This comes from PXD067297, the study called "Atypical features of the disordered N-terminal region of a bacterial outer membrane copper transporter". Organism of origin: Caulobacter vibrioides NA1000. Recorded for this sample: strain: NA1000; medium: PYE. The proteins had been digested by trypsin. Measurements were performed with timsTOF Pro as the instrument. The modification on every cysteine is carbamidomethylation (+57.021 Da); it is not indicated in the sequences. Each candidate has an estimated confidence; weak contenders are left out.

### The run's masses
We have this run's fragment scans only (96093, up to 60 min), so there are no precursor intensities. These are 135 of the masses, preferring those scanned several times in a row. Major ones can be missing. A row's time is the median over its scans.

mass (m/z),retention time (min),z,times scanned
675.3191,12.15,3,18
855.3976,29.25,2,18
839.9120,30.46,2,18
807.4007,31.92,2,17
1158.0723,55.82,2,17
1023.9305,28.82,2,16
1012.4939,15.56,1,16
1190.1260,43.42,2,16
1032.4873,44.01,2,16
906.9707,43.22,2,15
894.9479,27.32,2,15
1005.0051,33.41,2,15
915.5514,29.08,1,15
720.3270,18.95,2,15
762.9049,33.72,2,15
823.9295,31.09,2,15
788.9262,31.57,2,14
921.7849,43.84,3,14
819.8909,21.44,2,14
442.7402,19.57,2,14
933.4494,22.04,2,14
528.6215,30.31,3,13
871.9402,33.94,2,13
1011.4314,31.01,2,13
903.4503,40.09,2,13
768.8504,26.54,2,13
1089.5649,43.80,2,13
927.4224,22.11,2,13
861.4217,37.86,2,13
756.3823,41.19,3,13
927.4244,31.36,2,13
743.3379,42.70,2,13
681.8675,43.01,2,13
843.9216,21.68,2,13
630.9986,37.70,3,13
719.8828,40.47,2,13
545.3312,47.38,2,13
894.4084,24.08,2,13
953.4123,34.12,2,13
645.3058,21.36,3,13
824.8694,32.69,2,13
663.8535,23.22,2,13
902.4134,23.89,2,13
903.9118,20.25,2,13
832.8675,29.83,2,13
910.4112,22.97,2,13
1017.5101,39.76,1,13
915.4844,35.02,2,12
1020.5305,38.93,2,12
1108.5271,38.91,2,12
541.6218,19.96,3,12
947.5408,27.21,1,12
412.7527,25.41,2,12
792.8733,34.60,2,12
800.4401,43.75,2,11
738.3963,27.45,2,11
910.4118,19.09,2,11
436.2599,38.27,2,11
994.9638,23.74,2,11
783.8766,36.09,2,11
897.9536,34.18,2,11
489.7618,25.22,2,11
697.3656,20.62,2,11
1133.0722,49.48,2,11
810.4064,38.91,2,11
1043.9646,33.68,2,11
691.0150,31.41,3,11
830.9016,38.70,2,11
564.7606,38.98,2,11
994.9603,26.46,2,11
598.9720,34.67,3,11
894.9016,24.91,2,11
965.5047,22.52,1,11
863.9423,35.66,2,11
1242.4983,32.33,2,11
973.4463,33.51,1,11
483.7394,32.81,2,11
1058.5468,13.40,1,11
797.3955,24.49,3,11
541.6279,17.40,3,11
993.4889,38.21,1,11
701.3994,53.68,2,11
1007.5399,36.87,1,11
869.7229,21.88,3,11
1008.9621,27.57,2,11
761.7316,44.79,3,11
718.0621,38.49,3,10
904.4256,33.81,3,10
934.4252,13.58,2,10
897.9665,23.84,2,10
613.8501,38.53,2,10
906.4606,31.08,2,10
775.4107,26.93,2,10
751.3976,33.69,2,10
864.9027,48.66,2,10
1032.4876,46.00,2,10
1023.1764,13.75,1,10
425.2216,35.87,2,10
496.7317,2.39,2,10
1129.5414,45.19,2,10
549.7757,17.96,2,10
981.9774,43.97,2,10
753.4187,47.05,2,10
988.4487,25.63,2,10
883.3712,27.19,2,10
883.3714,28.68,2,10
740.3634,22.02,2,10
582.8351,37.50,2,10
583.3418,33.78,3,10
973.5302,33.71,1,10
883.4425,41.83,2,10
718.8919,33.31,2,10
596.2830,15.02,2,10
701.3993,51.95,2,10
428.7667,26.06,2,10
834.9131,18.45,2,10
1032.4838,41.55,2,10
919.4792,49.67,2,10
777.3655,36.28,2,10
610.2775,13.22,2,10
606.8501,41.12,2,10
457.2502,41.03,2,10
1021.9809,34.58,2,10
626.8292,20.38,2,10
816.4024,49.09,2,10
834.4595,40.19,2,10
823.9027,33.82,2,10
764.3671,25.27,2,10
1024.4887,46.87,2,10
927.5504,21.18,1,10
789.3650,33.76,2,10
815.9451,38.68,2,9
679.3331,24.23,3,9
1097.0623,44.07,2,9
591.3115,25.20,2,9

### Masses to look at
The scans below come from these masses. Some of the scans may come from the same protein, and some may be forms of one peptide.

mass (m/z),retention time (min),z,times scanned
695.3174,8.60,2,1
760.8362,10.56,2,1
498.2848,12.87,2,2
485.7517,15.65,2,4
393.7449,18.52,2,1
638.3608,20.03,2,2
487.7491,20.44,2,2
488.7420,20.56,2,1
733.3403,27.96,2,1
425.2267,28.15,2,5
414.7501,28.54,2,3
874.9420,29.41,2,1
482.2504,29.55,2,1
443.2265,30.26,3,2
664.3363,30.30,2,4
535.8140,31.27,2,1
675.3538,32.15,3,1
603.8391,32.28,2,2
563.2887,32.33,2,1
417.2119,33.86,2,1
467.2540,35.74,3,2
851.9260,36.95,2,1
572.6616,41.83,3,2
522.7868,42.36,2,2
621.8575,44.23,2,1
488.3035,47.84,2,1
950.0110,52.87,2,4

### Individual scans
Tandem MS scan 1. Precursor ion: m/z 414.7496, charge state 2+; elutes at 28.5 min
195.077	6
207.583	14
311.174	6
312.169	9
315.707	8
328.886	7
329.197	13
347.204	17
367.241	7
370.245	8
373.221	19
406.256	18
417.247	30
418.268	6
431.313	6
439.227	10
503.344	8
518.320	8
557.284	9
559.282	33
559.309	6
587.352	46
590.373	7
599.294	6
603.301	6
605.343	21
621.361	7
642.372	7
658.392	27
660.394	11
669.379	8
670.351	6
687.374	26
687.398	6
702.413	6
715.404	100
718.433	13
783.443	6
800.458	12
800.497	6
Match: LGAGLLER [high]
Peak assignments:
195.077	6	unassigned
207.583	14	unassigned
311.174	6	unassigned
312.169	9	unassigned
315.707	8	unassigned
328.886	7	unassigned
329.197	13	unassigned
347.204	17	unassigned
367.241	7	unassigned
370.245	8	unassigned
373.221	19	unassigned
406.256	18	unassigned
417.247	30	y3
418.268	6	unassigned
431.313	6	unassigned
439.227	10	unassigned
503.344	8	unassigned
518.320	8	unassigned
557.284	9	unassigned
559.282	33	unassigned
559.309	6	unassigned
587.352	46	y5
590.373	7	unassigned
599.294	6	unassigned
603.301	6	unassigned
605.343	21	unassigned
621.361	7	unassigned
642.372	7	unassigned
658.392	27	y6
660.394	11	unassigned
669.379	8	unassigned
670.351	6	unassigned
687.374	26	unassigned
687.398	6	unassigned
702.413	6	unassigned
715.404	100	y7
718.433	13	unassigned
783.443	6	unassigned
800.458	12	unassigned
800.497	6	unassigned

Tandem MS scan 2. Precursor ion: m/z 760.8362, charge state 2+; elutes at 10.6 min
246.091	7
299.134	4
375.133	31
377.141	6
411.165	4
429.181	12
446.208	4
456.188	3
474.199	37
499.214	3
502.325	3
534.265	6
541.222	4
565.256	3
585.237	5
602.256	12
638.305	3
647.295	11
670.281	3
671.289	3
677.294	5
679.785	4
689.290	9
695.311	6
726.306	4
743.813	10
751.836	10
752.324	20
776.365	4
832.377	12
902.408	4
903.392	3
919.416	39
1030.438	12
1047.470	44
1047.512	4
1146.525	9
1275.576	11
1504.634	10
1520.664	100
Match: MNEVQSGQNGEEAK [high]
Peak assignments:
246.091	7	b2
299.134	4	unassigned
375.133	31	b3
377.141	6	unassigned
411.165	4	unassigned
429.181	12	unassigned
446.208	4	a4
456.188	3	b4-H2O
474.199	37	b4
499.214	3	unassigned
502.325	3	unassigned
534.265	6	unassigned
541.222	4	unassigned
565.256	3	y11-NH3++
585.237	5	b5-NH3
602.256	12	b5
638.305	3	y12++
647.295	11	y6
670.281	3	unassigned
671.289	3	b6-H2O
677.294	5	unassigned
679.785	4	unassigned
689.290	9	b6
695.311	6	y13++
726.306	4	unassigned
743.813	10	unassigned
751.836	10	p-H2O++
752.324	20	p-NH3++
776.365	4	unassigned
832.377	12	y8
902.408	4	unassigned
903.392	3	unassigned
919.416	39	y9
1030.438	12	y10-NH3
1047.470	44	y10
1047.512	4	unassigned
1146.525	9	y11
1275.576	11	y12
1504.634	10	unassigned
1520.664	100	p

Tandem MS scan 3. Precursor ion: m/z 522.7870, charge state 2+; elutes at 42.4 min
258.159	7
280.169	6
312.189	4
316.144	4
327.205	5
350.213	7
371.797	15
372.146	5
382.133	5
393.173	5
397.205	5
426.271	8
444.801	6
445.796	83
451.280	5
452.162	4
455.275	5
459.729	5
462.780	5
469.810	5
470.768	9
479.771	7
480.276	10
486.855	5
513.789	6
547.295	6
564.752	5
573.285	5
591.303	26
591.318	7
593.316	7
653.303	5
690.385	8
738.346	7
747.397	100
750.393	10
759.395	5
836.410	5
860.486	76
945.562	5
Match: SPLGVWVMR [high]
Peak assignments:
258.159	7	unassigned
280.169	6	b3-H2O
312.189	4	unassigned
316.144	4	unassigned
327.205	5	unassigned
350.213	7	unassigned
371.797	15	unassigned
372.146	5	unassigned
382.133	5	unassigned
393.173	5	unassigned
397.205	5	unassigned
426.271	8	unassigned
444.801	6	unassigned
445.796	83	unassigned
451.280	5	unassigned
452.162	4	unassigned
455.275	5	unassigned
459.729	5	unassigned
462.780	5	unassigned
469.810	5	unassigned
470.768	9	unassigned
479.771	7	unassigned
480.276	10	unassigned
486.855	5	unassigned
513.789	6	p-H2O++
547.295	6	unassigned
564.752	5	unassigned
573.285	5	unassigned
591.303	26	y4
591.318	7	unassigned
593.316	7	unassigned
653.303	5	unassigned
690.385	8	y5
738.346	7	unassigned
747.397	100	y6
750.393	10	unassigned
759.395	5	unassigned
836.410	5	unassigned
860.486	76	y7
945.562	5	unassigned

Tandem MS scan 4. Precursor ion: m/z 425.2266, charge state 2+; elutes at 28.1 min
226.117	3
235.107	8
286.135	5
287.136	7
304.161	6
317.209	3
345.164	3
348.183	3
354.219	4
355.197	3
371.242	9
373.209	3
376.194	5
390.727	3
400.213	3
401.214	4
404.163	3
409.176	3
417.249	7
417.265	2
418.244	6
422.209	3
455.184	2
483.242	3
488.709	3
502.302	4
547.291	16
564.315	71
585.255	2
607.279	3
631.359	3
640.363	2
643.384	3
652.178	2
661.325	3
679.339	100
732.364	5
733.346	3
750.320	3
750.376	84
Match: VADFLER [high]
Peak assignments:
226.117	3	unassigned
235.107	8	unassigned
286.135	5	b3
287.136	7	y2-NH3
304.161	6	y2
317.209	3	unassigned
345.164	3	unassigned
348.183	3	unassigned
354.219	4	unassigned
355.197	3	unassigned
371.242	9	unassigned
373.209	3	unassigned
376.194	5	unassigned
390.727	3	unassigned
400.213	3	y3-NH3
401.214	4	unassigned
404.163	3	unassigned
409.176	3	unassigned
417.249	7	y3
417.265	2	unassigned
418.244	6	unassigned
422.209	3	unassigned
455.184	2	unassigned
483.242	3	unassigned
488.709	3	unassigned
502.302	4	unassigned
547.291	16	y4-NH3
564.315	71	y4
585.255	2	unassigned
607.279	3	unassigned
631.359	3	unassigned
640.363	2	unassigned
643.384	3	unassigned
652.178	2	unassigned
661.325	3	y5-H2O
679.339	100	y5
732.364	5	y6-H2O
733.346	3	y6-NH3
750.320	3	unassigned
750.376	84	y6

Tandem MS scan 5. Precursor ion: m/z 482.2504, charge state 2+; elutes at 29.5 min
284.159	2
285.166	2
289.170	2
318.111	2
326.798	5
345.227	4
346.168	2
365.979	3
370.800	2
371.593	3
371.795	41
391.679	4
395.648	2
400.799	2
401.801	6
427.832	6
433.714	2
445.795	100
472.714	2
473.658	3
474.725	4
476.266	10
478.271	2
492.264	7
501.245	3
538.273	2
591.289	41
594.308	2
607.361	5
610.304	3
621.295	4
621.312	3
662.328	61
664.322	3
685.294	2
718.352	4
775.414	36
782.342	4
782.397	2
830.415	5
Match: STLADMVAR [high]
Peak assignments:
284.159	2	b3-H2O
285.166	2	unassigned
289.170	2	unassigned
318.111	2	internal ADM
326.798	5	unassigned
345.227	4	y3
346.168	2	unassigned
365.979	3	unassigned
370.800	2	unassigned
371.593	3	unassigned
371.795	41	unassigned
391.679	4	unassigned
395.648	2	unassigned
400.799	2	unassigned
401.801	6	unassigned
427.832	6	unassigned
433.714	2	unassigned
445.795	100	unassigned
472.714	2	unassigned
473.658	3	unassigned
474.725	4	unassigned
476.266	10	y4
478.271	2	unassigned
492.264	7	unassigned
501.245	3	unassigned
538.273	2	unassigned
591.289	41	y5
594.308	2	unassigned
607.361	5	unassigned
610.304	3	unassigned
621.295	4	unassigned
621.312	3	unassigned
662.328	61	y6
664.322	3	unassigned
685.294	2	unassigned
718.352	4	b7
775.414	36	y7
782.342	4	unassigned
782.397	2	unassigned
830.415	5	unassigned

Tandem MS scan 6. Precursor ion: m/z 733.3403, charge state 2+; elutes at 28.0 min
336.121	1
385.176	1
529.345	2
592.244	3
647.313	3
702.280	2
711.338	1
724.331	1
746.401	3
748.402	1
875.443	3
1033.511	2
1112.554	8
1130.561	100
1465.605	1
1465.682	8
Match: DGYPGTEGCVALAR [fairly high]
Peak assignments:
336.121	1	b3
385.176	1	unassigned
529.345	2	y5
592.244	3	unassigned
647.313	3	y12++
702.280	2	b7-H2O
711.338	1	unassigned
724.331	1	p-H2O++
746.401	3	y7
748.402	1	unassigned
875.443	3	y8
1033.511	2	y10
1112.554	8	y11-H2O
1130.561	100	y11
1465.605	1	unassigned
1465.682	8	p

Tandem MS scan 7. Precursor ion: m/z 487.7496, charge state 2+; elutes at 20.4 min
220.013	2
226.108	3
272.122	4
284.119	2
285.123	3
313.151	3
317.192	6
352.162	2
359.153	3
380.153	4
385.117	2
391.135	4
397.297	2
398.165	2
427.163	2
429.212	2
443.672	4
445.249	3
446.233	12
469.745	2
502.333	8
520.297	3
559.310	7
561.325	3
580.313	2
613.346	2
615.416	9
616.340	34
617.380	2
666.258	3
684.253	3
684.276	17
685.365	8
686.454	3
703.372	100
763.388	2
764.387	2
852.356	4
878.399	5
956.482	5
Match: DGVSGLEAAR [high]
Peak assignments:
220.013	2	unassigned
226.108	3	unassigned
272.122	4	b3
284.119	2	unassigned
285.123	3	unassigned
313.151	3	unassigned
317.192	6	y3
352.162	2	unassigned
359.153	3	b4
380.153	4	unassigned
385.117	2	unassigned
391.135	4	unassigned
397.297	2	unassigned
398.165	2	b5-H2O
427.163	2	unassigned
429.212	2	y4-NH3
443.672	4	unassigned
445.249	3	unassigned
446.233	12	y4
469.745	2	unassigned
502.333	8	unassigned
520.297	3	unassigned
559.310	7	y5
561.325	3	unassigned
580.313	2	unassigned
613.346	2	unassigned
615.416	9	unassigned
616.340	34	y6
617.380	2	unassigned
666.258	3	unassigned
684.253	3	unassigned
684.276	17	unassigned
685.365	8	y7-H2O
686.454	3	unassigned
703.372	100	y7
763.388	2	unassigned
764.387	2	unassigned
852.356	4	unassigned
878.399	5	unassigned
956.482	5	unassigned

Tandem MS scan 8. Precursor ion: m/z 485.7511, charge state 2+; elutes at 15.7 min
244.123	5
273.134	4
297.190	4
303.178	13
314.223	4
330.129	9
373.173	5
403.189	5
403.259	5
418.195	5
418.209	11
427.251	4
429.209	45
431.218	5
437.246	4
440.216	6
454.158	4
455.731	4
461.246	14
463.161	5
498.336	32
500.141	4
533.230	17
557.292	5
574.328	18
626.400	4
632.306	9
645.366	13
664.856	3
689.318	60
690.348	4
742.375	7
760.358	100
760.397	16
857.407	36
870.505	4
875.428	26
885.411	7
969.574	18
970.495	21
Match: IPAGVDDGAR [high]
Peak assignments:
244.123	5	unassigned
273.134	4	unassigned
297.190	4	unassigned
303.178	13	y3
314.223	4	unassigned
330.129	9	internal VDD
373.173	5	unassigned
403.189	5	unassigned
403.259	5	unassigned
418.195	5	unassigned
418.209	11	y4
427.251	4	unassigned
429.209	45	y9++
431.218	5	unassigned
437.246	4	unassigned
440.216	6	internal PAGVD
454.158	4	unassigned
455.731	4	unassigned
461.246	14	unassigned
463.161	5	unassigned
498.336	32	unassigned
500.141	4	unassigned
533.230	17	y5
557.292	5	unassigned
574.328	18	unassigned
626.400	4	unassigned
632.306	9	y6
645.366	13	unassigned
664.856	3	unassigned
689.318	60	y7
690.348	4	unassigned
742.375	7	unassigned
760.358	100	y8
760.397	16	unassigned
857.407	36	y9
870.505	4	unassigned
875.428	26	unassigned
885.411	7	unassigned
969.574	18	unassigned
970.495	21	p

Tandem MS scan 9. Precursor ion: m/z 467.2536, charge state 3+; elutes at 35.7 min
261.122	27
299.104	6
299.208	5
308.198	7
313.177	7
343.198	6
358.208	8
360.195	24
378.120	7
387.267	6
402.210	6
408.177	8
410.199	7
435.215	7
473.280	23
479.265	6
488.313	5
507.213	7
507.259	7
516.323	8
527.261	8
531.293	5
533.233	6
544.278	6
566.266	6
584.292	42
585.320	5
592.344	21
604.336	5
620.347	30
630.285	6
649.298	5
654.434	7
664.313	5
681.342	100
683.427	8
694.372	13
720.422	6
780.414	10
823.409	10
Match: PYVLFVPGGSAHR [high]
Peak assignments:
261.122	27	b2
299.104	6	unassigned
299.208	5	unassigned
308.198	7	unassigned
313.177	7	unassigned
343.198	6	unassigned
358.208	8	unassigned
360.195	24	b3
378.120	7	unassigned
387.267	6	unassigned
402.210	6	unassigned
408.177	8	unassigned
410.199	7	unassigned
435.215	7	unassigned
473.280	23	b4
479.265	6	unassigned
488.313	5	unassigned
507.213	7	unassigned
507.259	7	unassigned
516.323	8	unassigned
527.261	8	y5
531.293	5	unassigned
533.233	6	unassigned
544.278	6	unassigned
566.266	6	unassigned
584.292	42	y6
585.320	5	unassigned
592.344	21	unassigned
604.336	5	unassigned
620.347	30	b5
630.285	6	unassigned
649.298	5	unassigned
654.434	7	unassigned
664.313	5	y7-NH3
681.342	100	y7
683.427	8	unassigned
694.372	13	unassigned
720.422	6	unassigned
780.414	10	y8
823.409	10	unassigned

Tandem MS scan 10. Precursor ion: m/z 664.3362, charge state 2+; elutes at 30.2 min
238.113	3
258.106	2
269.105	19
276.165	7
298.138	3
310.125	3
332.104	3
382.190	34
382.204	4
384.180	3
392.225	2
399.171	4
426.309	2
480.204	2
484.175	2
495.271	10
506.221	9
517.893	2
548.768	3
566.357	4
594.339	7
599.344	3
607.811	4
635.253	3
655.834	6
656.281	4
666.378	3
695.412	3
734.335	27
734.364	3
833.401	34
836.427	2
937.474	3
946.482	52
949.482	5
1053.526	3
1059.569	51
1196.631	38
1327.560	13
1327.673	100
Match: MHILVVEDDTR [high]
Peak assignments:
238.113	3	unassigned
258.106	2	unassigned
269.105	19	b2
276.165	7	y2
298.138	3	unassigned
310.125	3	unassigned
332.104	3	unassigned
382.190	34	b3
382.204	4	unassigned
384.180	3	unassigned
392.225	2	unassigned
399.171	4	unassigned
426.309	2	unassigned
480.204	2	unassigned
484.175	2	unassigned
495.271	10	b4
506.221	9	y4
517.893	2	unassigned
548.768	3	unassigned
566.357	4	unassigned
594.339	7	b5
599.344	3	unassigned
607.811	4	unassigned
635.253	3	y5
655.834	6	p-NH3++
656.281	4	unassigned
666.378	3	unassigned
695.412	3	unassigned
734.335	27	y6
734.364	3	unassigned
833.401	34	y7
836.427	2	unassigned
937.474	3	b8
946.482	52	y8
949.482	5	unassigned
1053.526	3	unassigned
1059.569	51	y9
1196.631	38	y10
1327.560	13	unassigned
1327.673	100	p

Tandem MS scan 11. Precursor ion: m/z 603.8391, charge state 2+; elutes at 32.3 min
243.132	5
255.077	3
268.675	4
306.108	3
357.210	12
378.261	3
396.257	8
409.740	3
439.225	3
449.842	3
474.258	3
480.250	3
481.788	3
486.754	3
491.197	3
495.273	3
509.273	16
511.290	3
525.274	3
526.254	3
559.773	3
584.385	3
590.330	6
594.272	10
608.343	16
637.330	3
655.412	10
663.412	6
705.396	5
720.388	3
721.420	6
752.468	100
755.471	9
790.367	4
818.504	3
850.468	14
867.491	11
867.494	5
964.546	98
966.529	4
Match: LEPDPAKVPIGA [medium]; LEPDPAKVPLGA [very low]
I/L variants: identical fragment masses.
Peak assignments (top candidate):
243.132	5	b2
255.077	3	unassigned
268.675	4	unassigned
306.108	3	unassigned
357.210	12	y4
378.261	3	unassigned
396.257	8	internal PAKV
409.740	3	unassigned
439.225	3	unassigned
449.842	3	unassigned
474.258	3	b9++
480.250	3	unassigned
481.788	3	unassigned
486.754	3	unassigned
491.197	3	unassigned
495.273	3	unassigned
509.273	16	internal PDPAK
511.290	3	unassigned
525.274	3	unassigned
526.254	3	unassigned
559.773	3	unassigned
584.385	3	y6
590.330	6	unassigned
594.272	10	unassigned
608.343	16	internal PDPAKV
637.330	3	unassigned
655.412	10	y7
663.412	6	unassigned
705.396	5	unassigned
720.388	3	unassigned
721.420	6	unassigned
752.468	100	y8
755.471	9	unassigned
790.367	4	unassigned
818.504	3	unassigned
850.468	14	b8
867.491	11	unassigned
867.494	5	y9
964.546	98	y10
966.529	4	unassigned

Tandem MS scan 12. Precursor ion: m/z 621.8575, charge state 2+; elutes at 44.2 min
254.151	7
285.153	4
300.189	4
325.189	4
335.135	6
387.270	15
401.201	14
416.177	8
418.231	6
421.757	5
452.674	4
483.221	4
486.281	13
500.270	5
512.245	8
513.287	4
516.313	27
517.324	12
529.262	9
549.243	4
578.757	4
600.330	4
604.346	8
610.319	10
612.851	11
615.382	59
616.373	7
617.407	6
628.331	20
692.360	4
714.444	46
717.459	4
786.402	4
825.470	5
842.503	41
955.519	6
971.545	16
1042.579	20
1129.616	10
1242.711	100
Match: LSAEQVVEVLR [high]
Peak assignments:
254.151	7	b3-H2O
285.153	4	unassigned
300.189	4	unassigned
325.189	4	unassigned
335.135	6	unassigned
387.270	15	y3
401.201	14	b4
416.177	8	internal SAEQ
418.231	6	unassigned
421.757	5	y7++
452.674	4	unassigned
483.221	4	unassigned
486.281	13	y8++
500.270	5	unassigned
512.245	8	unassigned
513.287	4	y9-NH3++
516.313	27	y4
517.324	12	unassigned
529.262	9	b5
549.243	4	unassigned
578.757	4	unassigned
600.330	4	a6
604.346	8	unassigned
610.319	10	b6-H2O
612.851	11	p-H2O++
615.382	59	y5
616.373	7	unassigned
617.407	6	unassigned
628.331	20	b6
692.360	4	unassigned
714.444	46	y6
717.459	4	unassigned
786.402	4	unassigned
825.470	5	y7-NH3
842.503	41	y7
955.519	6	b9
971.545	16	y8
1042.579	20	y9
1129.616	10	y10
1242.711	100	unassigned

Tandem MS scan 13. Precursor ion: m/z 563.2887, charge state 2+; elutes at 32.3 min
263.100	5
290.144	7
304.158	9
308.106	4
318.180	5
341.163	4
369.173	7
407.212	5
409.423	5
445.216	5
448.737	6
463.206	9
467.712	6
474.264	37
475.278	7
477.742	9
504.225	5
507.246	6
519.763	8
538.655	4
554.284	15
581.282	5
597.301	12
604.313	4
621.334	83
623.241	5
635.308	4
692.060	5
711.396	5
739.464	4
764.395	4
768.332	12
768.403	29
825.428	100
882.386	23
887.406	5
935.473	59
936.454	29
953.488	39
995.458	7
Match: ATQGFFAVER [high]
Peak assignments:
263.100	5	unassigned
290.144	7	unassigned
304.158	9	y2
308.106	4	unassigned
318.180	5	internal FAV
341.163	4	unassigned
369.173	7	unassigned
407.212	5	unassigned
409.423	5	unassigned
445.216	5	unassigned
448.737	6	unassigned
463.206	9	unassigned
467.712	6	unassigned
474.264	37	y4
475.278	7	unassigned
477.742	9	unassigned
504.225	5	unassigned
507.246	6	unassigned
519.763	8	unassigned
538.655	4	unassigned
554.284	15	p-H2O++
581.282	5	unassigned
597.301	12	unassigned
604.313	4	y5-NH3
621.334	83	y5
623.241	5	unassigned
635.308	4	unassigned
692.060	5	unassigned
711.396	5	unassigned
739.464	4	unassigned
764.395	4	unassigned
768.332	12	unassigned
768.403	29	y6
825.428	100	y7
882.386	23	unassigned
887.406	5	unassigned
935.473	59	y8-H2O
936.454	29	y8-NH3
953.488	39	y8
995.458	7	unassigned

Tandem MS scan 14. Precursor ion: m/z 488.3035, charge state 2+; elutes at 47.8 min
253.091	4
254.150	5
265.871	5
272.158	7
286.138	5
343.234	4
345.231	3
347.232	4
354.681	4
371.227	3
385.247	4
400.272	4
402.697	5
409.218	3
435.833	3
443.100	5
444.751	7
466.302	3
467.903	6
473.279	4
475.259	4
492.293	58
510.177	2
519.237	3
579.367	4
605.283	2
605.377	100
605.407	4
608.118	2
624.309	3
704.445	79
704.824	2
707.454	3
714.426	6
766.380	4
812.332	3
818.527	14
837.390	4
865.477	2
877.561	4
Match: not identified

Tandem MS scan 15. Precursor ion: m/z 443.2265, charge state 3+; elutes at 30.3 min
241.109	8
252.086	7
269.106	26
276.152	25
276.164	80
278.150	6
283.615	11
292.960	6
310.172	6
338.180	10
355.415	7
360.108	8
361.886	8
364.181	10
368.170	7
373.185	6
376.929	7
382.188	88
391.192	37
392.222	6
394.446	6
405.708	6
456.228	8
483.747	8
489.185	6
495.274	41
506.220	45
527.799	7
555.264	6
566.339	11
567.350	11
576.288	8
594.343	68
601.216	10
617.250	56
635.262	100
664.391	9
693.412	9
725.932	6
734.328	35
Same neutral mass as scan 10, at another charge and at about the same time. Recurring here: scan 10's b2, b3, b4, b5, y2, y4, y5 and y6.
Match: MHILVVEDDTR [high]
Peak assignments:
241.109	8	a2
252.086	7	unassigned
269.106	26	b2
276.152	25	unassigned
276.164	80	y2
278.150	6	unassigned
283.615	11	unassigned
292.960	6	unassigned
310.172	6	unassigned
338.180	10	unassigned
355.415	7	unassigned
360.108	8	unassigned
361.886	8	unassigned
364.181	10	b3-H2O
368.170	7	unassigned
373.185	6	y3-H2O
376.929	7	unassigned
382.188	88	b3
391.192	37	y3
392.222	6	unassigned
394.446	6	unassigned
405.708	6	unassigned
456.228	8	unassigned
483.747	8	unassigned
489.185	6	y4-NH3
495.274	41	b4
506.220	45	y4
527.799	7	unassigned
555.264	6	unassigned
566.339	11	unassigned
567.350	11	unassigned
576.288	8	unassigned
594.343	68	b5
601.216	10	unassigned
617.250	56	y5-H2O
635.262	100	y5
664.391	9	unassigned
693.412	9	b6
725.932	6	unassigned
734.328	35	y6

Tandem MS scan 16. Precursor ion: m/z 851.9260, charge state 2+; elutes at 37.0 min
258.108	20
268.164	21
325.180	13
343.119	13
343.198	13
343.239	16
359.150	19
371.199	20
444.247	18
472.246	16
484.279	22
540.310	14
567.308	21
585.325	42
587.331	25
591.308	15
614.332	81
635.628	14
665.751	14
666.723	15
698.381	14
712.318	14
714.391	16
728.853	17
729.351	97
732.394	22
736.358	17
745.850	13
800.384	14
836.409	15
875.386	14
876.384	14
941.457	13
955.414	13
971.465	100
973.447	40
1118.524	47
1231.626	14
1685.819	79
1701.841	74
Match: LTQELFGNADPDLNR [high]
Peak assignments:
258.108	20	internal QE
268.164	21	unassigned
325.180	13	unassigned
343.119	13	unassigned
343.198	13	b3
343.239	16	unassigned
359.150	19	unassigned
371.199	20	unassigned
444.247	18	a4
472.246	16	b4
484.279	22	unassigned
540.310	14	unassigned
567.308	21	b5-H2O
585.325	42	b5
587.331	25	unassigned
591.308	15	unassigned
614.332	81	y5
635.628	14	unassigned
665.751	14	unassigned
666.723	15	unassigned
698.381	14	unassigned
712.318	14	y6-NH3
714.391	16	b6-H2O
728.853	17	unassigned
729.351	97	y6
732.394	22	b6
736.358	17	y13-NH3++
745.850	13	unassigned
800.384	14	y7
836.409	15	unassigned
875.386	14	unassigned
876.384	14	unassigned
941.457	13	unassigned
955.414	13	unassigned
971.465	100	y9
973.447	40	unassigned
1118.524	47	y10
1231.626	14	y11
1685.819	79	unassigned
1701.841	74	unassigned

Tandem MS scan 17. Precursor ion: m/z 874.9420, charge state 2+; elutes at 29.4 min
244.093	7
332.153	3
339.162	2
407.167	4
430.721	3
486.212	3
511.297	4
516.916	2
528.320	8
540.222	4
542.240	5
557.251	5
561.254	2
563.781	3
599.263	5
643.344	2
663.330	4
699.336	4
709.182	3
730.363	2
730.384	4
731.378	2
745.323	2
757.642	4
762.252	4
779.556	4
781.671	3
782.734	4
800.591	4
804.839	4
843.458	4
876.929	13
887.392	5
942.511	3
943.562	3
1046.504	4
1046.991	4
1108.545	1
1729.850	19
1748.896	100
Match: EINEAYSVLSDPQKR [fairly high]
Peak assignments:
244.093	7	unassigned
332.153	3	unassigned
339.162	2	b3-H2O
407.167	4	unassigned
430.721	3	unassigned
486.212	3	b4
511.297	4	y4-NH3
516.916	2	unassigned
528.320	8	y4
540.222	4	b5-NH3
542.240	5	unassigned
557.251	5	b5
561.254	2	unassigned
563.781	3	unassigned
599.263	5	unassigned
643.344	2	y5
663.330	4	unassigned
699.336	4	unassigned
709.182	3	unassigned
730.363	2	unassigned
730.384	4	y6
731.378	2	unassigned
745.323	2	unassigned
757.642	4	unassigned
762.252	4	unassigned
779.556	4	unassigned
781.671	3	unassigned
782.734	4	unassigned
800.591	4	unassigned
804.839	4	unassigned
843.458	4	y7
876.929	13	unassigned
887.392	5	unassigned
942.511	3	unassigned
943.562	3	unassigned
1046.504	4	unassigned
1046.991	4	unassigned
1108.545	1	unassigned
1729.850	19	unassigned
1748.896	100	unassigned

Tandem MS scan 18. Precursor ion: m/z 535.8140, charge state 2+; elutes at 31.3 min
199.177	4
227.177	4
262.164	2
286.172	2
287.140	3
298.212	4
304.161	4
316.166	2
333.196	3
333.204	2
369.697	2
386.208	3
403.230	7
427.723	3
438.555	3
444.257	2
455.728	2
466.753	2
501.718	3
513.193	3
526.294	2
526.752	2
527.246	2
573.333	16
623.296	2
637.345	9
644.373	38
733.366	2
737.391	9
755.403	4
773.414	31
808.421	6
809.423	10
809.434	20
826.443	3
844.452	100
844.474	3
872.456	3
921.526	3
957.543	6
Match: LLAEAGLVER [high]
Peak assignments:
199.177	4	unassigned
227.177	4	b2
262.164	2	unassigned
286.172	2	unassigned
287.140	3	unassigned
298.212	4	b3
304.161	4	y2
316.166	2	unassigned
333.196	3	unassigned
333.204	2	unassigned
369.697	2	unassigned
386.208	3	y3-NH3
403.230	7	y3
427.723	3	unassigned
438.555	3	unassigned
444.257	2	unassigned
455.728	2	unassigned
466.753	2	unassigned
501.718	3	unassigned
513.193	3	unassigned
526.294	2	unassigned
526.752	2	unassigned
527.246	2	unassigned
573.333	16	y5
623.296	2	unassigned
637.345	9	unassigned
644.373	38	y6
733.366	2	unassigned
737.391	9	unassigned
755.403	4	y7-H2O
773.414	31	y7
808.421	6	unassigned
809.423	10	unassigned
809.434	20	unassigned
826.443	3	y8-H2O
844.452	100	y8
844.474	3	unassigned
872.456	3	unassigned
921.526	3	unassigned
957.543	6	y9

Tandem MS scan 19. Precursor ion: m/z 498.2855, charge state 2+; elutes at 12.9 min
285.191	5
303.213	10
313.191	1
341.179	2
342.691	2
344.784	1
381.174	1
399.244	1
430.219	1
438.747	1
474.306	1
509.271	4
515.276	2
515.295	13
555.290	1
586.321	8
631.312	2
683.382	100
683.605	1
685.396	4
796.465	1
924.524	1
Match: AGAIPAPDKR [high]
Peak assignments:
285.191	5	unassigned
303.213	10	y2
313.191	1	unassigned
341.179	2	internal PDK
342.691	2	unassigned
344.784	1	unassigned
381.174	1	internal PAPD
399.244	1	unassigned
430.219	1	unassigned
438.747	1	unassigned
474.306	1	unassigned
509.271	4	internal PAPDK
515.276	2	unassigned
515.295	13	y4
555.290	1	unassigned
586.321	8	unassigned
631.312	2	unassigned
683.382	100	y6
683.605	1	unassigned
685.396	4	unassigned
796.465	1	y7
924.524	1	y9

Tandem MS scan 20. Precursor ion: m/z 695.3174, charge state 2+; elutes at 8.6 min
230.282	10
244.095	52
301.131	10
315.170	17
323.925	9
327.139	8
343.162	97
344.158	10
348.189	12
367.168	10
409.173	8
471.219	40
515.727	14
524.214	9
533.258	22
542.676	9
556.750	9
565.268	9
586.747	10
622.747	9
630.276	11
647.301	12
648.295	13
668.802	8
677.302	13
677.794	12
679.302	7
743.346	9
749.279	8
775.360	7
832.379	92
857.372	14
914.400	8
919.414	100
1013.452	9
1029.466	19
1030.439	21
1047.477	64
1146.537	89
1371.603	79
Against scan 2, this peptide measures about 131.04 Da lighter. The peaks in common include scan 2's y6, y8, y9, y10 and y11. Shifted by that mass: that scan's b3 to 244.095 (b2 here), b4 to 343.162 (b3 here), b5 to 471.219 (b4 here).
Match: NEVQSGQNGEEAK [high]
Peak assignments:
230.282	10	unassigned
244.095	52	b2
301.131	10	unassigned
315.170	17	a3
323.925	9	unassigned
327.139	8	unassigned
343.162	97	b3
344.158	10	unassigned
348.189	12	unassigned
367.168	10	unassigned
409.173	8	unassigned
471.219	40	b4
515.727	14	y10-NH3++
524.214	9	unassigned
533.258	22	y5
542.676	9	unassigned
556.750	9	unassigned
565.268	9	y11-NH3++
586.747	10	unassigned
622.747	9	unassigned
630.276	11	y6-NH3
647.301	12	y6
648.295	13	unassigned
668.802	8	unassigned
677.302	13	unassigned
677.794	12	unassigned
679.302	7	unassigned
743.346	9	b7
749.279	8	unassigned
775.360	7	y7
832.379	92	y8
857.372	14	b8
914.400	8	b9
919.414	100	y9
1013.452	9	unassigned
1029.466	19	y10-H2O
1030.439	21	y10-NH3
1047.477	64	y10
1146.537	89	y11
1371.603	79	unassigned

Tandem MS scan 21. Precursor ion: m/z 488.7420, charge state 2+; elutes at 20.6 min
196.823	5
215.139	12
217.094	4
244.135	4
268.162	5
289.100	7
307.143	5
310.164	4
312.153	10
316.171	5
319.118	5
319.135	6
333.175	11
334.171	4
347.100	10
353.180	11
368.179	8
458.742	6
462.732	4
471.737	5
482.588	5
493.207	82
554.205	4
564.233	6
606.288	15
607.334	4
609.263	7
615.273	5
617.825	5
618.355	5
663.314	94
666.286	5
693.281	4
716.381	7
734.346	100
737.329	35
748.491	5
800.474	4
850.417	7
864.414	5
Match: ELAGLCGEK [high]
Peak assignments:
196.823	5	unassigned
215.139	12	a2
217.094	4	unassigned
244.135	4	unassigned
268.162	5	unassigned
289.100	7	unassigned
307.143	5	unassigned
310.164	4	unassigned
312.153	10	unassigned
316.171	5	unassigned
319.118	5	unassigned
319.135	6	unassigned
333.175	11	y3
334.171	4	unassigned
347.100	10	internal CGE
353.180	11	b4-H2O
368.179	8	unassigned
458.742	6	unassigned
462.732	4	unassigned
471.737	5	unassigned
482.588	5	unassigned
493.207	82	y4
554.205	4	unassigned
564.233	6	unassigned
606.288	15	y5
607.334	4	unassigned
609.263	7	unassigned
615.273	5	unassigned
617.825	5	unassigned
618.355	5	unassigned
663.314	94	y6
666.286	5	unassigned
693.281	4	unassigned
716.381	7	unassigned
734.346	100	y7
737.329	35	unassigned
748.491	5	unassigned
800.474	4	unassigned
850.417	7	unassigned
864.414	5	unassigned

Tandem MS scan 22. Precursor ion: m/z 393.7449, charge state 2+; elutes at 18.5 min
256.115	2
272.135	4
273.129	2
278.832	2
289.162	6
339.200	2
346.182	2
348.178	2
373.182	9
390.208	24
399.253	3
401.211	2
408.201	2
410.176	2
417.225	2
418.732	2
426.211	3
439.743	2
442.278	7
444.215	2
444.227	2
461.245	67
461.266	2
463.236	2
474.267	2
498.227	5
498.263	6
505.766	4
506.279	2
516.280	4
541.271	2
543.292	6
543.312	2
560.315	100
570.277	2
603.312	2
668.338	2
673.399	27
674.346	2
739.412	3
Match: ILVATGGR [fairly high]
Peak assignments:
256.115	2	unassigned
272.135	4	y3-NH3
273.129	2	unassigned
278.832	2	unassigned
289.162	6	y3
339.200	2	unassigned
346.182	2	unassigned
348.178	2	unassigned
373.182	9	y4-NH3
390.208	24	y4
399.253	3	unassigned
401.211	2	unassigned
408.201	2	unassigned
410.176	2	unassigned
417.225	2	unassigned
418.732	2	unassigned
426.211	3	unassigned
439.743	2	unassigned
442.278	7	unassigned
444.215	2	y5-NH3
444.227	2	unassigned
461.245	67	y5
461.266	2	unassigned
463.236	2	unassigned
474.267	2	unassigned
498.227	5	unassigned
498.263	6	unassigned
505.766	4	unassigned
506.279	2	unassigned
516.280	4	unassigned
541.271	2	unassigned
543.292	6	y6-NH3
543.312	2	unassigned
560.315	100	y6
570.277	2	unassigned
603.312	2	unassigned
668.338	2	unassigned
673.399	27	y7
674.346	2	unassigned
739.412	3	unassigned

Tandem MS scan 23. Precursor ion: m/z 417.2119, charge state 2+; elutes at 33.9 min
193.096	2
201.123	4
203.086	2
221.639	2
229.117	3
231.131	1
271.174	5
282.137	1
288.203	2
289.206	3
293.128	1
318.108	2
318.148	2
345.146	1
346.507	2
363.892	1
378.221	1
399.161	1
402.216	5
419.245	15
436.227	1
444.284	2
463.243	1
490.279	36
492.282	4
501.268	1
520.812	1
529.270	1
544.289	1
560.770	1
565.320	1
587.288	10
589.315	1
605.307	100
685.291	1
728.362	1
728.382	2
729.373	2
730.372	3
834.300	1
Match: DLDAMLR [high]
Peak assignments:
193.096	2	unassigned
201.123	4	a2
203.086	2	internal AM
221.639	2	unassigned
229.117	3	b2
231.131	1	unassigned
271.174	5	y2-NH3
282.137	1	unassigned
288.203	2	y2
289.206	3	unassigned
293.128	1	unassigned
318.108	2	unassigned
318.148	2	unassigned
345.146	1	unassigned
346.507	2	unassigned
363.892	1	unassigned
378.221	1	unassigned
399.161	1	unassigned
402.216	5	y3-NH3
419.245	15	y3
436.227	1	unassigned
444.284	2	unassigned
463.243	1	unassigned
490.279	36	y4
492.282	4	unassigned
501.268	1	unassigned
520.812	1	unassigned
529.270	1	unassigned
544.289	1	unassigned
560.770	1	unassigned
565.320	1	unassigned
587.288	10	unassigned
589.315	1	unassigned
605.307	100	y5
685.291	1	unassigned
728.362	1	unassigned
728.382	2	unassigned
729.373	2	unassigned
730.372	3	unassigned
834.300	1	unassigned

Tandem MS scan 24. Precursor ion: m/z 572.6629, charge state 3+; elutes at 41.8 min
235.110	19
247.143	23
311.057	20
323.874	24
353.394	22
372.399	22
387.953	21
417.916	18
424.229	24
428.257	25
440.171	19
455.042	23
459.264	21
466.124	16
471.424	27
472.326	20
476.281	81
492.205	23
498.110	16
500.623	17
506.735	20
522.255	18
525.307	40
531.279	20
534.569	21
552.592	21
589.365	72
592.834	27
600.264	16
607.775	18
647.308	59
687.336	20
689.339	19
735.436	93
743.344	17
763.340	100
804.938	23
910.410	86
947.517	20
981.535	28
Match: AKIDPPLASSFITTVR [fairly high]
Peak assignments:
235.110	19	unassigned
247.143	23	unassigned
311.057	20	unassigned
323.874	24	unassigned
353.394	22	unassigned
372.399	22	unassigned
387.953	21	unassigned
417.916	18	unassigned
424.229	24	unassigned
428.257	25	b4
440.171	19	unassigned
455.042	23	unassigned
459.264	21	y4-NH3
466.124	16	unassigned
471.424	27	unassigned
472.326	20	unassigned
476.281	81	y4
492.205	23	unassigned
498.110	16	unassigned
500.623	17	unassigned
506.735	20	unassigned
522.255	18	unassigned
525.307	40	b5
531.279	20	unassigned
534.569	21	unassigned
552.592	21	unassigned
589.365	72	y5
592.834	27	unassigned
600.264	16	unassigned
607.775	18	unassigned
647.308	59	unassigned
687.336	20	unassigned
689.339	19	unassigned
735.436	93	b7
743.344	17	unassigned
763.340	100	unassigned
804.938	23	unassigned
910.410	86	unassigned
947.517	20	unassigned
981.535	28	y9

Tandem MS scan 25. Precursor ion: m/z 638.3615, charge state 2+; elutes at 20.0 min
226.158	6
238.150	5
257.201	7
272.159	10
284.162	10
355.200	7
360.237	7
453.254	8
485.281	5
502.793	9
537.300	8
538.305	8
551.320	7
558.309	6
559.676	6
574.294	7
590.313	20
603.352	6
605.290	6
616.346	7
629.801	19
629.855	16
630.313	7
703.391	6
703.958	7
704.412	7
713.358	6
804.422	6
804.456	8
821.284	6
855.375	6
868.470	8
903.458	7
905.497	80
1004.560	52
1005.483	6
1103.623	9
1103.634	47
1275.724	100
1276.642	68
Match: ATVVTTIEADKK [high]
Peak assignments:
226.158	6	unassigned
238.150	5	unassigned
257.201	7	unassigned
272.159	10	b3
284.162	10	unassigned
355.200	7	unassigned
360.237	7	unassigned
453.254	8	y8++
485.281	5	unassigned
502.793	9	y9++
537.300	8	unassigned
538.305	8	unassigned
551.320	7	unassigned
558.309	6	unassigned
559.676	6	unassigned
574.294	7	unassigned
590.313	20	y5
603.352	6	unassigned
605.290	6	unassigned
616.346	7	unassigned
629.801	19	unassigned
629.855	16	p-NH3++
630.313	7	unassigned
703.391	6	y6
703.958	7	unassigned
704.412	7	unassigned
713.358	6	unassigned
804.422	6	unassigned
804.456	8	y7
821.284	6	unassigned
855.375	6	unassigned
868.470	8	b9-H2O
903.458	7	unassigned
905.497	80	y8
1004.560	52	y9
1005.483	6	unassigned
1103.623	9	unassigned
1103.634	47	y10
1275.724	100	p
1276.642	68	unassigned

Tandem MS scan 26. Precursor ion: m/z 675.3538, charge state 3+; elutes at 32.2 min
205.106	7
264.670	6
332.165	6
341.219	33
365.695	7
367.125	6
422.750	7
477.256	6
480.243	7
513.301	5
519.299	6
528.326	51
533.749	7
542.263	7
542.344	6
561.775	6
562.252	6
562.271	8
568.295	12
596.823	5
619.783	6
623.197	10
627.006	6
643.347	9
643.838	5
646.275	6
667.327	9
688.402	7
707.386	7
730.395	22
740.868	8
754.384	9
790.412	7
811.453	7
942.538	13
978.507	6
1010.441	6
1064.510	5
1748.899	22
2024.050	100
Compared with scan 17, this peptide measures about 275.17 Da heavier. Recurring here: scan 17's y4, y5 and y6.
Match: FKEINEAYSVLSDPQKR [fairly high]
Peak assignments:
205.106	7	unassigned
264.670	6	y4++
332.165	6	unassigned
341.219	33	unassigned
365.695	7	y6++
367.125	6	unassigned
422.750	7	unassigned
477.256	6	unassigned
480.243	7	unassigned
513.301	5	unassigned
519.299	6	unassigned
528.326	51	y4
533.749	7	unassigned
542.263	7	unassigned
542.344	6	unassigned
561.775	6	unassigned
562.252	6	unassigned
562.271	8	unassigned
568.295	12	unassigned
596.823	5	y10++
619.783	6	unassigned
623.197	10	unassigned
627.006	6	unassigned
643.347	9	y5
643.838	5	unassigned
646.275	6	unassigned
667.327	9	unassigned
688.402	7	unassigned
707.386	7	unassigned
730.395	22	y6
740.868	8	unassigned
754.384	9	unassigned
790.412	7	unassigned
811.453	7	unassigned
942.538	13	y8
978.507	6	unassigned
1010.441	6	unassigned
1064.510	5	b9-H2O
1748.899	22	y15
2024.050	100	p

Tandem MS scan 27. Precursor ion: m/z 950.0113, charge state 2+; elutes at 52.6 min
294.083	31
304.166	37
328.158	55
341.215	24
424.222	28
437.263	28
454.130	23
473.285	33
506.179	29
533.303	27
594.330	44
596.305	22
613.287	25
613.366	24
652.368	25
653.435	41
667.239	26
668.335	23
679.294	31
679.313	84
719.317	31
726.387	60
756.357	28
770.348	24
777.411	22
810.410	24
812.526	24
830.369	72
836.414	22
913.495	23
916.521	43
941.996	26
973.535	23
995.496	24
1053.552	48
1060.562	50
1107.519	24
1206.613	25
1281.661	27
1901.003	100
Match: AANALGLDLSQQMLNIAR [fairly high]
Peak assignments:
294.083	31	unassigned
304.166	37	unassigned
328.158	55	b4
341.215	24	unassigned
424.222	28	b5-NH3
437.263	28	unassigned
454.130	23	unassigned
473.285	33	y4
506.179	29	unassigned
533.303	27	unassigned
594.330	44	b7-NH3
596.305	22	unassigned
613.287	25	unassigned
613.366	24	unassigned
652.368	25	unassigned
653.435	41	unassigned
667.239	26	unassigned
668.335	23	unassigned
679.294	31	unassigned
679.313	84	unassigned
719.317	31	unassigned
726.387	60	b8
756.357	28	unassigned
770.348	24	unassigned
777.411	22	unassigned
810.410	24	unassigned
812.526	24	unassigned
830.369	72	unassigned
836.414	22	unassigned
913.495	23	unassigned
916.521	43	unassigned
941.996	26	unassigned
973.535	23	y8
995.496	24	unassigned
1053.552	48	unassigned
1060.562	50	y9
1107.519	24	unassigned
1206.613	25	unassigned
1281.661	27	unassigned
1901.003	100	unassigned

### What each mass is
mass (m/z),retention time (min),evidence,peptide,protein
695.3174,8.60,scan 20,NEVQSGQNGEEAK,Thiol:disulfide interchange protein tlpA (A0A0H3CAB2)
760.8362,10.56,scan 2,MNEVQSGQNGEEAK,Thiol:disulfide interchange protein tlpA (A0A0H3CAB2)
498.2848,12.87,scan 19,AGAIPAPDKR,ldtX
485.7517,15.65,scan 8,IPAGVDDGAR,dnaJ
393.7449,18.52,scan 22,ILVATGGR,-
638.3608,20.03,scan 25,ATVVTTIEADKK,Cytochrome P450 (A0A0H3CA52)
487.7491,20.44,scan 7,DGVSGLEAAR,Two-component response regulator protein (A0A0H3C6A7)
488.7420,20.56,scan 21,ELAGLCGEK,dnaJ
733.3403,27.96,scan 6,DGYPGTEGCVALAR,ldtX
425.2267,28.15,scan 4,VADFLER,Two-component response regulator protein (A0A0H3C6A7)
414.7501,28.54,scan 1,LGAGLLER,MarR-family transcriptional regulator (A0A0H3CD78)
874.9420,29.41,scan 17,EINEAYSVLSDPQKR,dnaJ
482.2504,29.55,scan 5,STLADMVAR,MarR-family transcriptional regulator (A0A0H3CD78)
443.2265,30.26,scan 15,MHILVVEDDTR,Two-component response regulator protein (A0A0H3C6A7)
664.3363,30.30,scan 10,MHILVVEDDTR,Two-component response regulator protein (A0A0H3C6A7)
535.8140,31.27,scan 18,LLAEAGLVER,ArsR family/SAM-dependent transcriptional regulator (A0A0H3C9V6)
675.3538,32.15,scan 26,FKEINEAYSVLSDPQKR,dnaJ
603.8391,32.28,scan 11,LEPDPAKVPIGA (I or L uncertain),Two-component response regulator protein (A0A0H3C6A7)
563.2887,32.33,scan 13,ATQGFFAVER,dnaJ
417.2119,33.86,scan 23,DLDAMLR,Two-component response regulator protein (A0A0H3C6A7)
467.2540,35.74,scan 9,PYVLFVPGGSAHR,ADP-heptose--LPS heptosyltransferase (A0A0H3C7B3)
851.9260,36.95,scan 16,LTQELFGNADPDLNR,Cytochrome P450 (A0A0H3CA52)
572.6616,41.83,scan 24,AKIDPPLASSFITTVR,Two-component response regulator protein (A0A0H3C6A7)
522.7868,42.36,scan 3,SPLGVWVMR,ldtX
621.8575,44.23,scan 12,LSAEQVVEVLR,ArsR family/SAM-dependent transcriptional regulator (A0A0H3C9V6)
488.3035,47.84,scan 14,unknown,-
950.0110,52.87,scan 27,AANALGLDLSQQMLNIAR,ArsR family/SAM-dependent transcriptional regulator (A0A0H3C9V6)

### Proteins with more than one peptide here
- Scans 1 and 5: 2 peptides of MarR-family transcriptional regulator (CCNA_03791, A0A0H3CD78). These scans cover residues 9-16 and 73-81 of its 186 residues.
- Scans 2 and 20: 2 peptides of Thiol:disulfide interchange protein tlpA (CCNA_02293, A0A0H3CAB2). These scans cover residues 1-14 of its 210 residues.
- Scans 3, 6 and 19: 3 peptides of L,D-transpeptidase LdtX (ldtX, A0A0H3CG77). These scans cover residues 25-34, 40-48 and 135-148 of its 169 residues.
- Scans 4, 7, 10, 11, 15, 23 and 24: 6 peptides of Two-component response regulator protein (CCNA_01351, A0A0H3C6A7). These scans cover residues 1-18, 32-48, 210-225 and 231-242 of its 242 residues.
- Scans 8, 13, 17, 21 and 26: 5 peptides of Chaperone protein DnaJ (dnaJ, P22305). These scans cover residues 45-61, 176-185, 220-229 and 355-363 of its 385 residues.
- Scans 12, 18 and 27: 3 peptides of ArsR family/SAM-dependent transcriptional regulator (CCNA_02225, A0A0H3C9V6). These scans cover residues 3-13, 54-63 and 174-191 of its 325 residues.
- Scans 16 and 25: 2 peptides of Cytochrome P450 (CCNA_02579, A0A0H3CA52). These scans cover residues 72-83 and 179-193 of its 424 residues.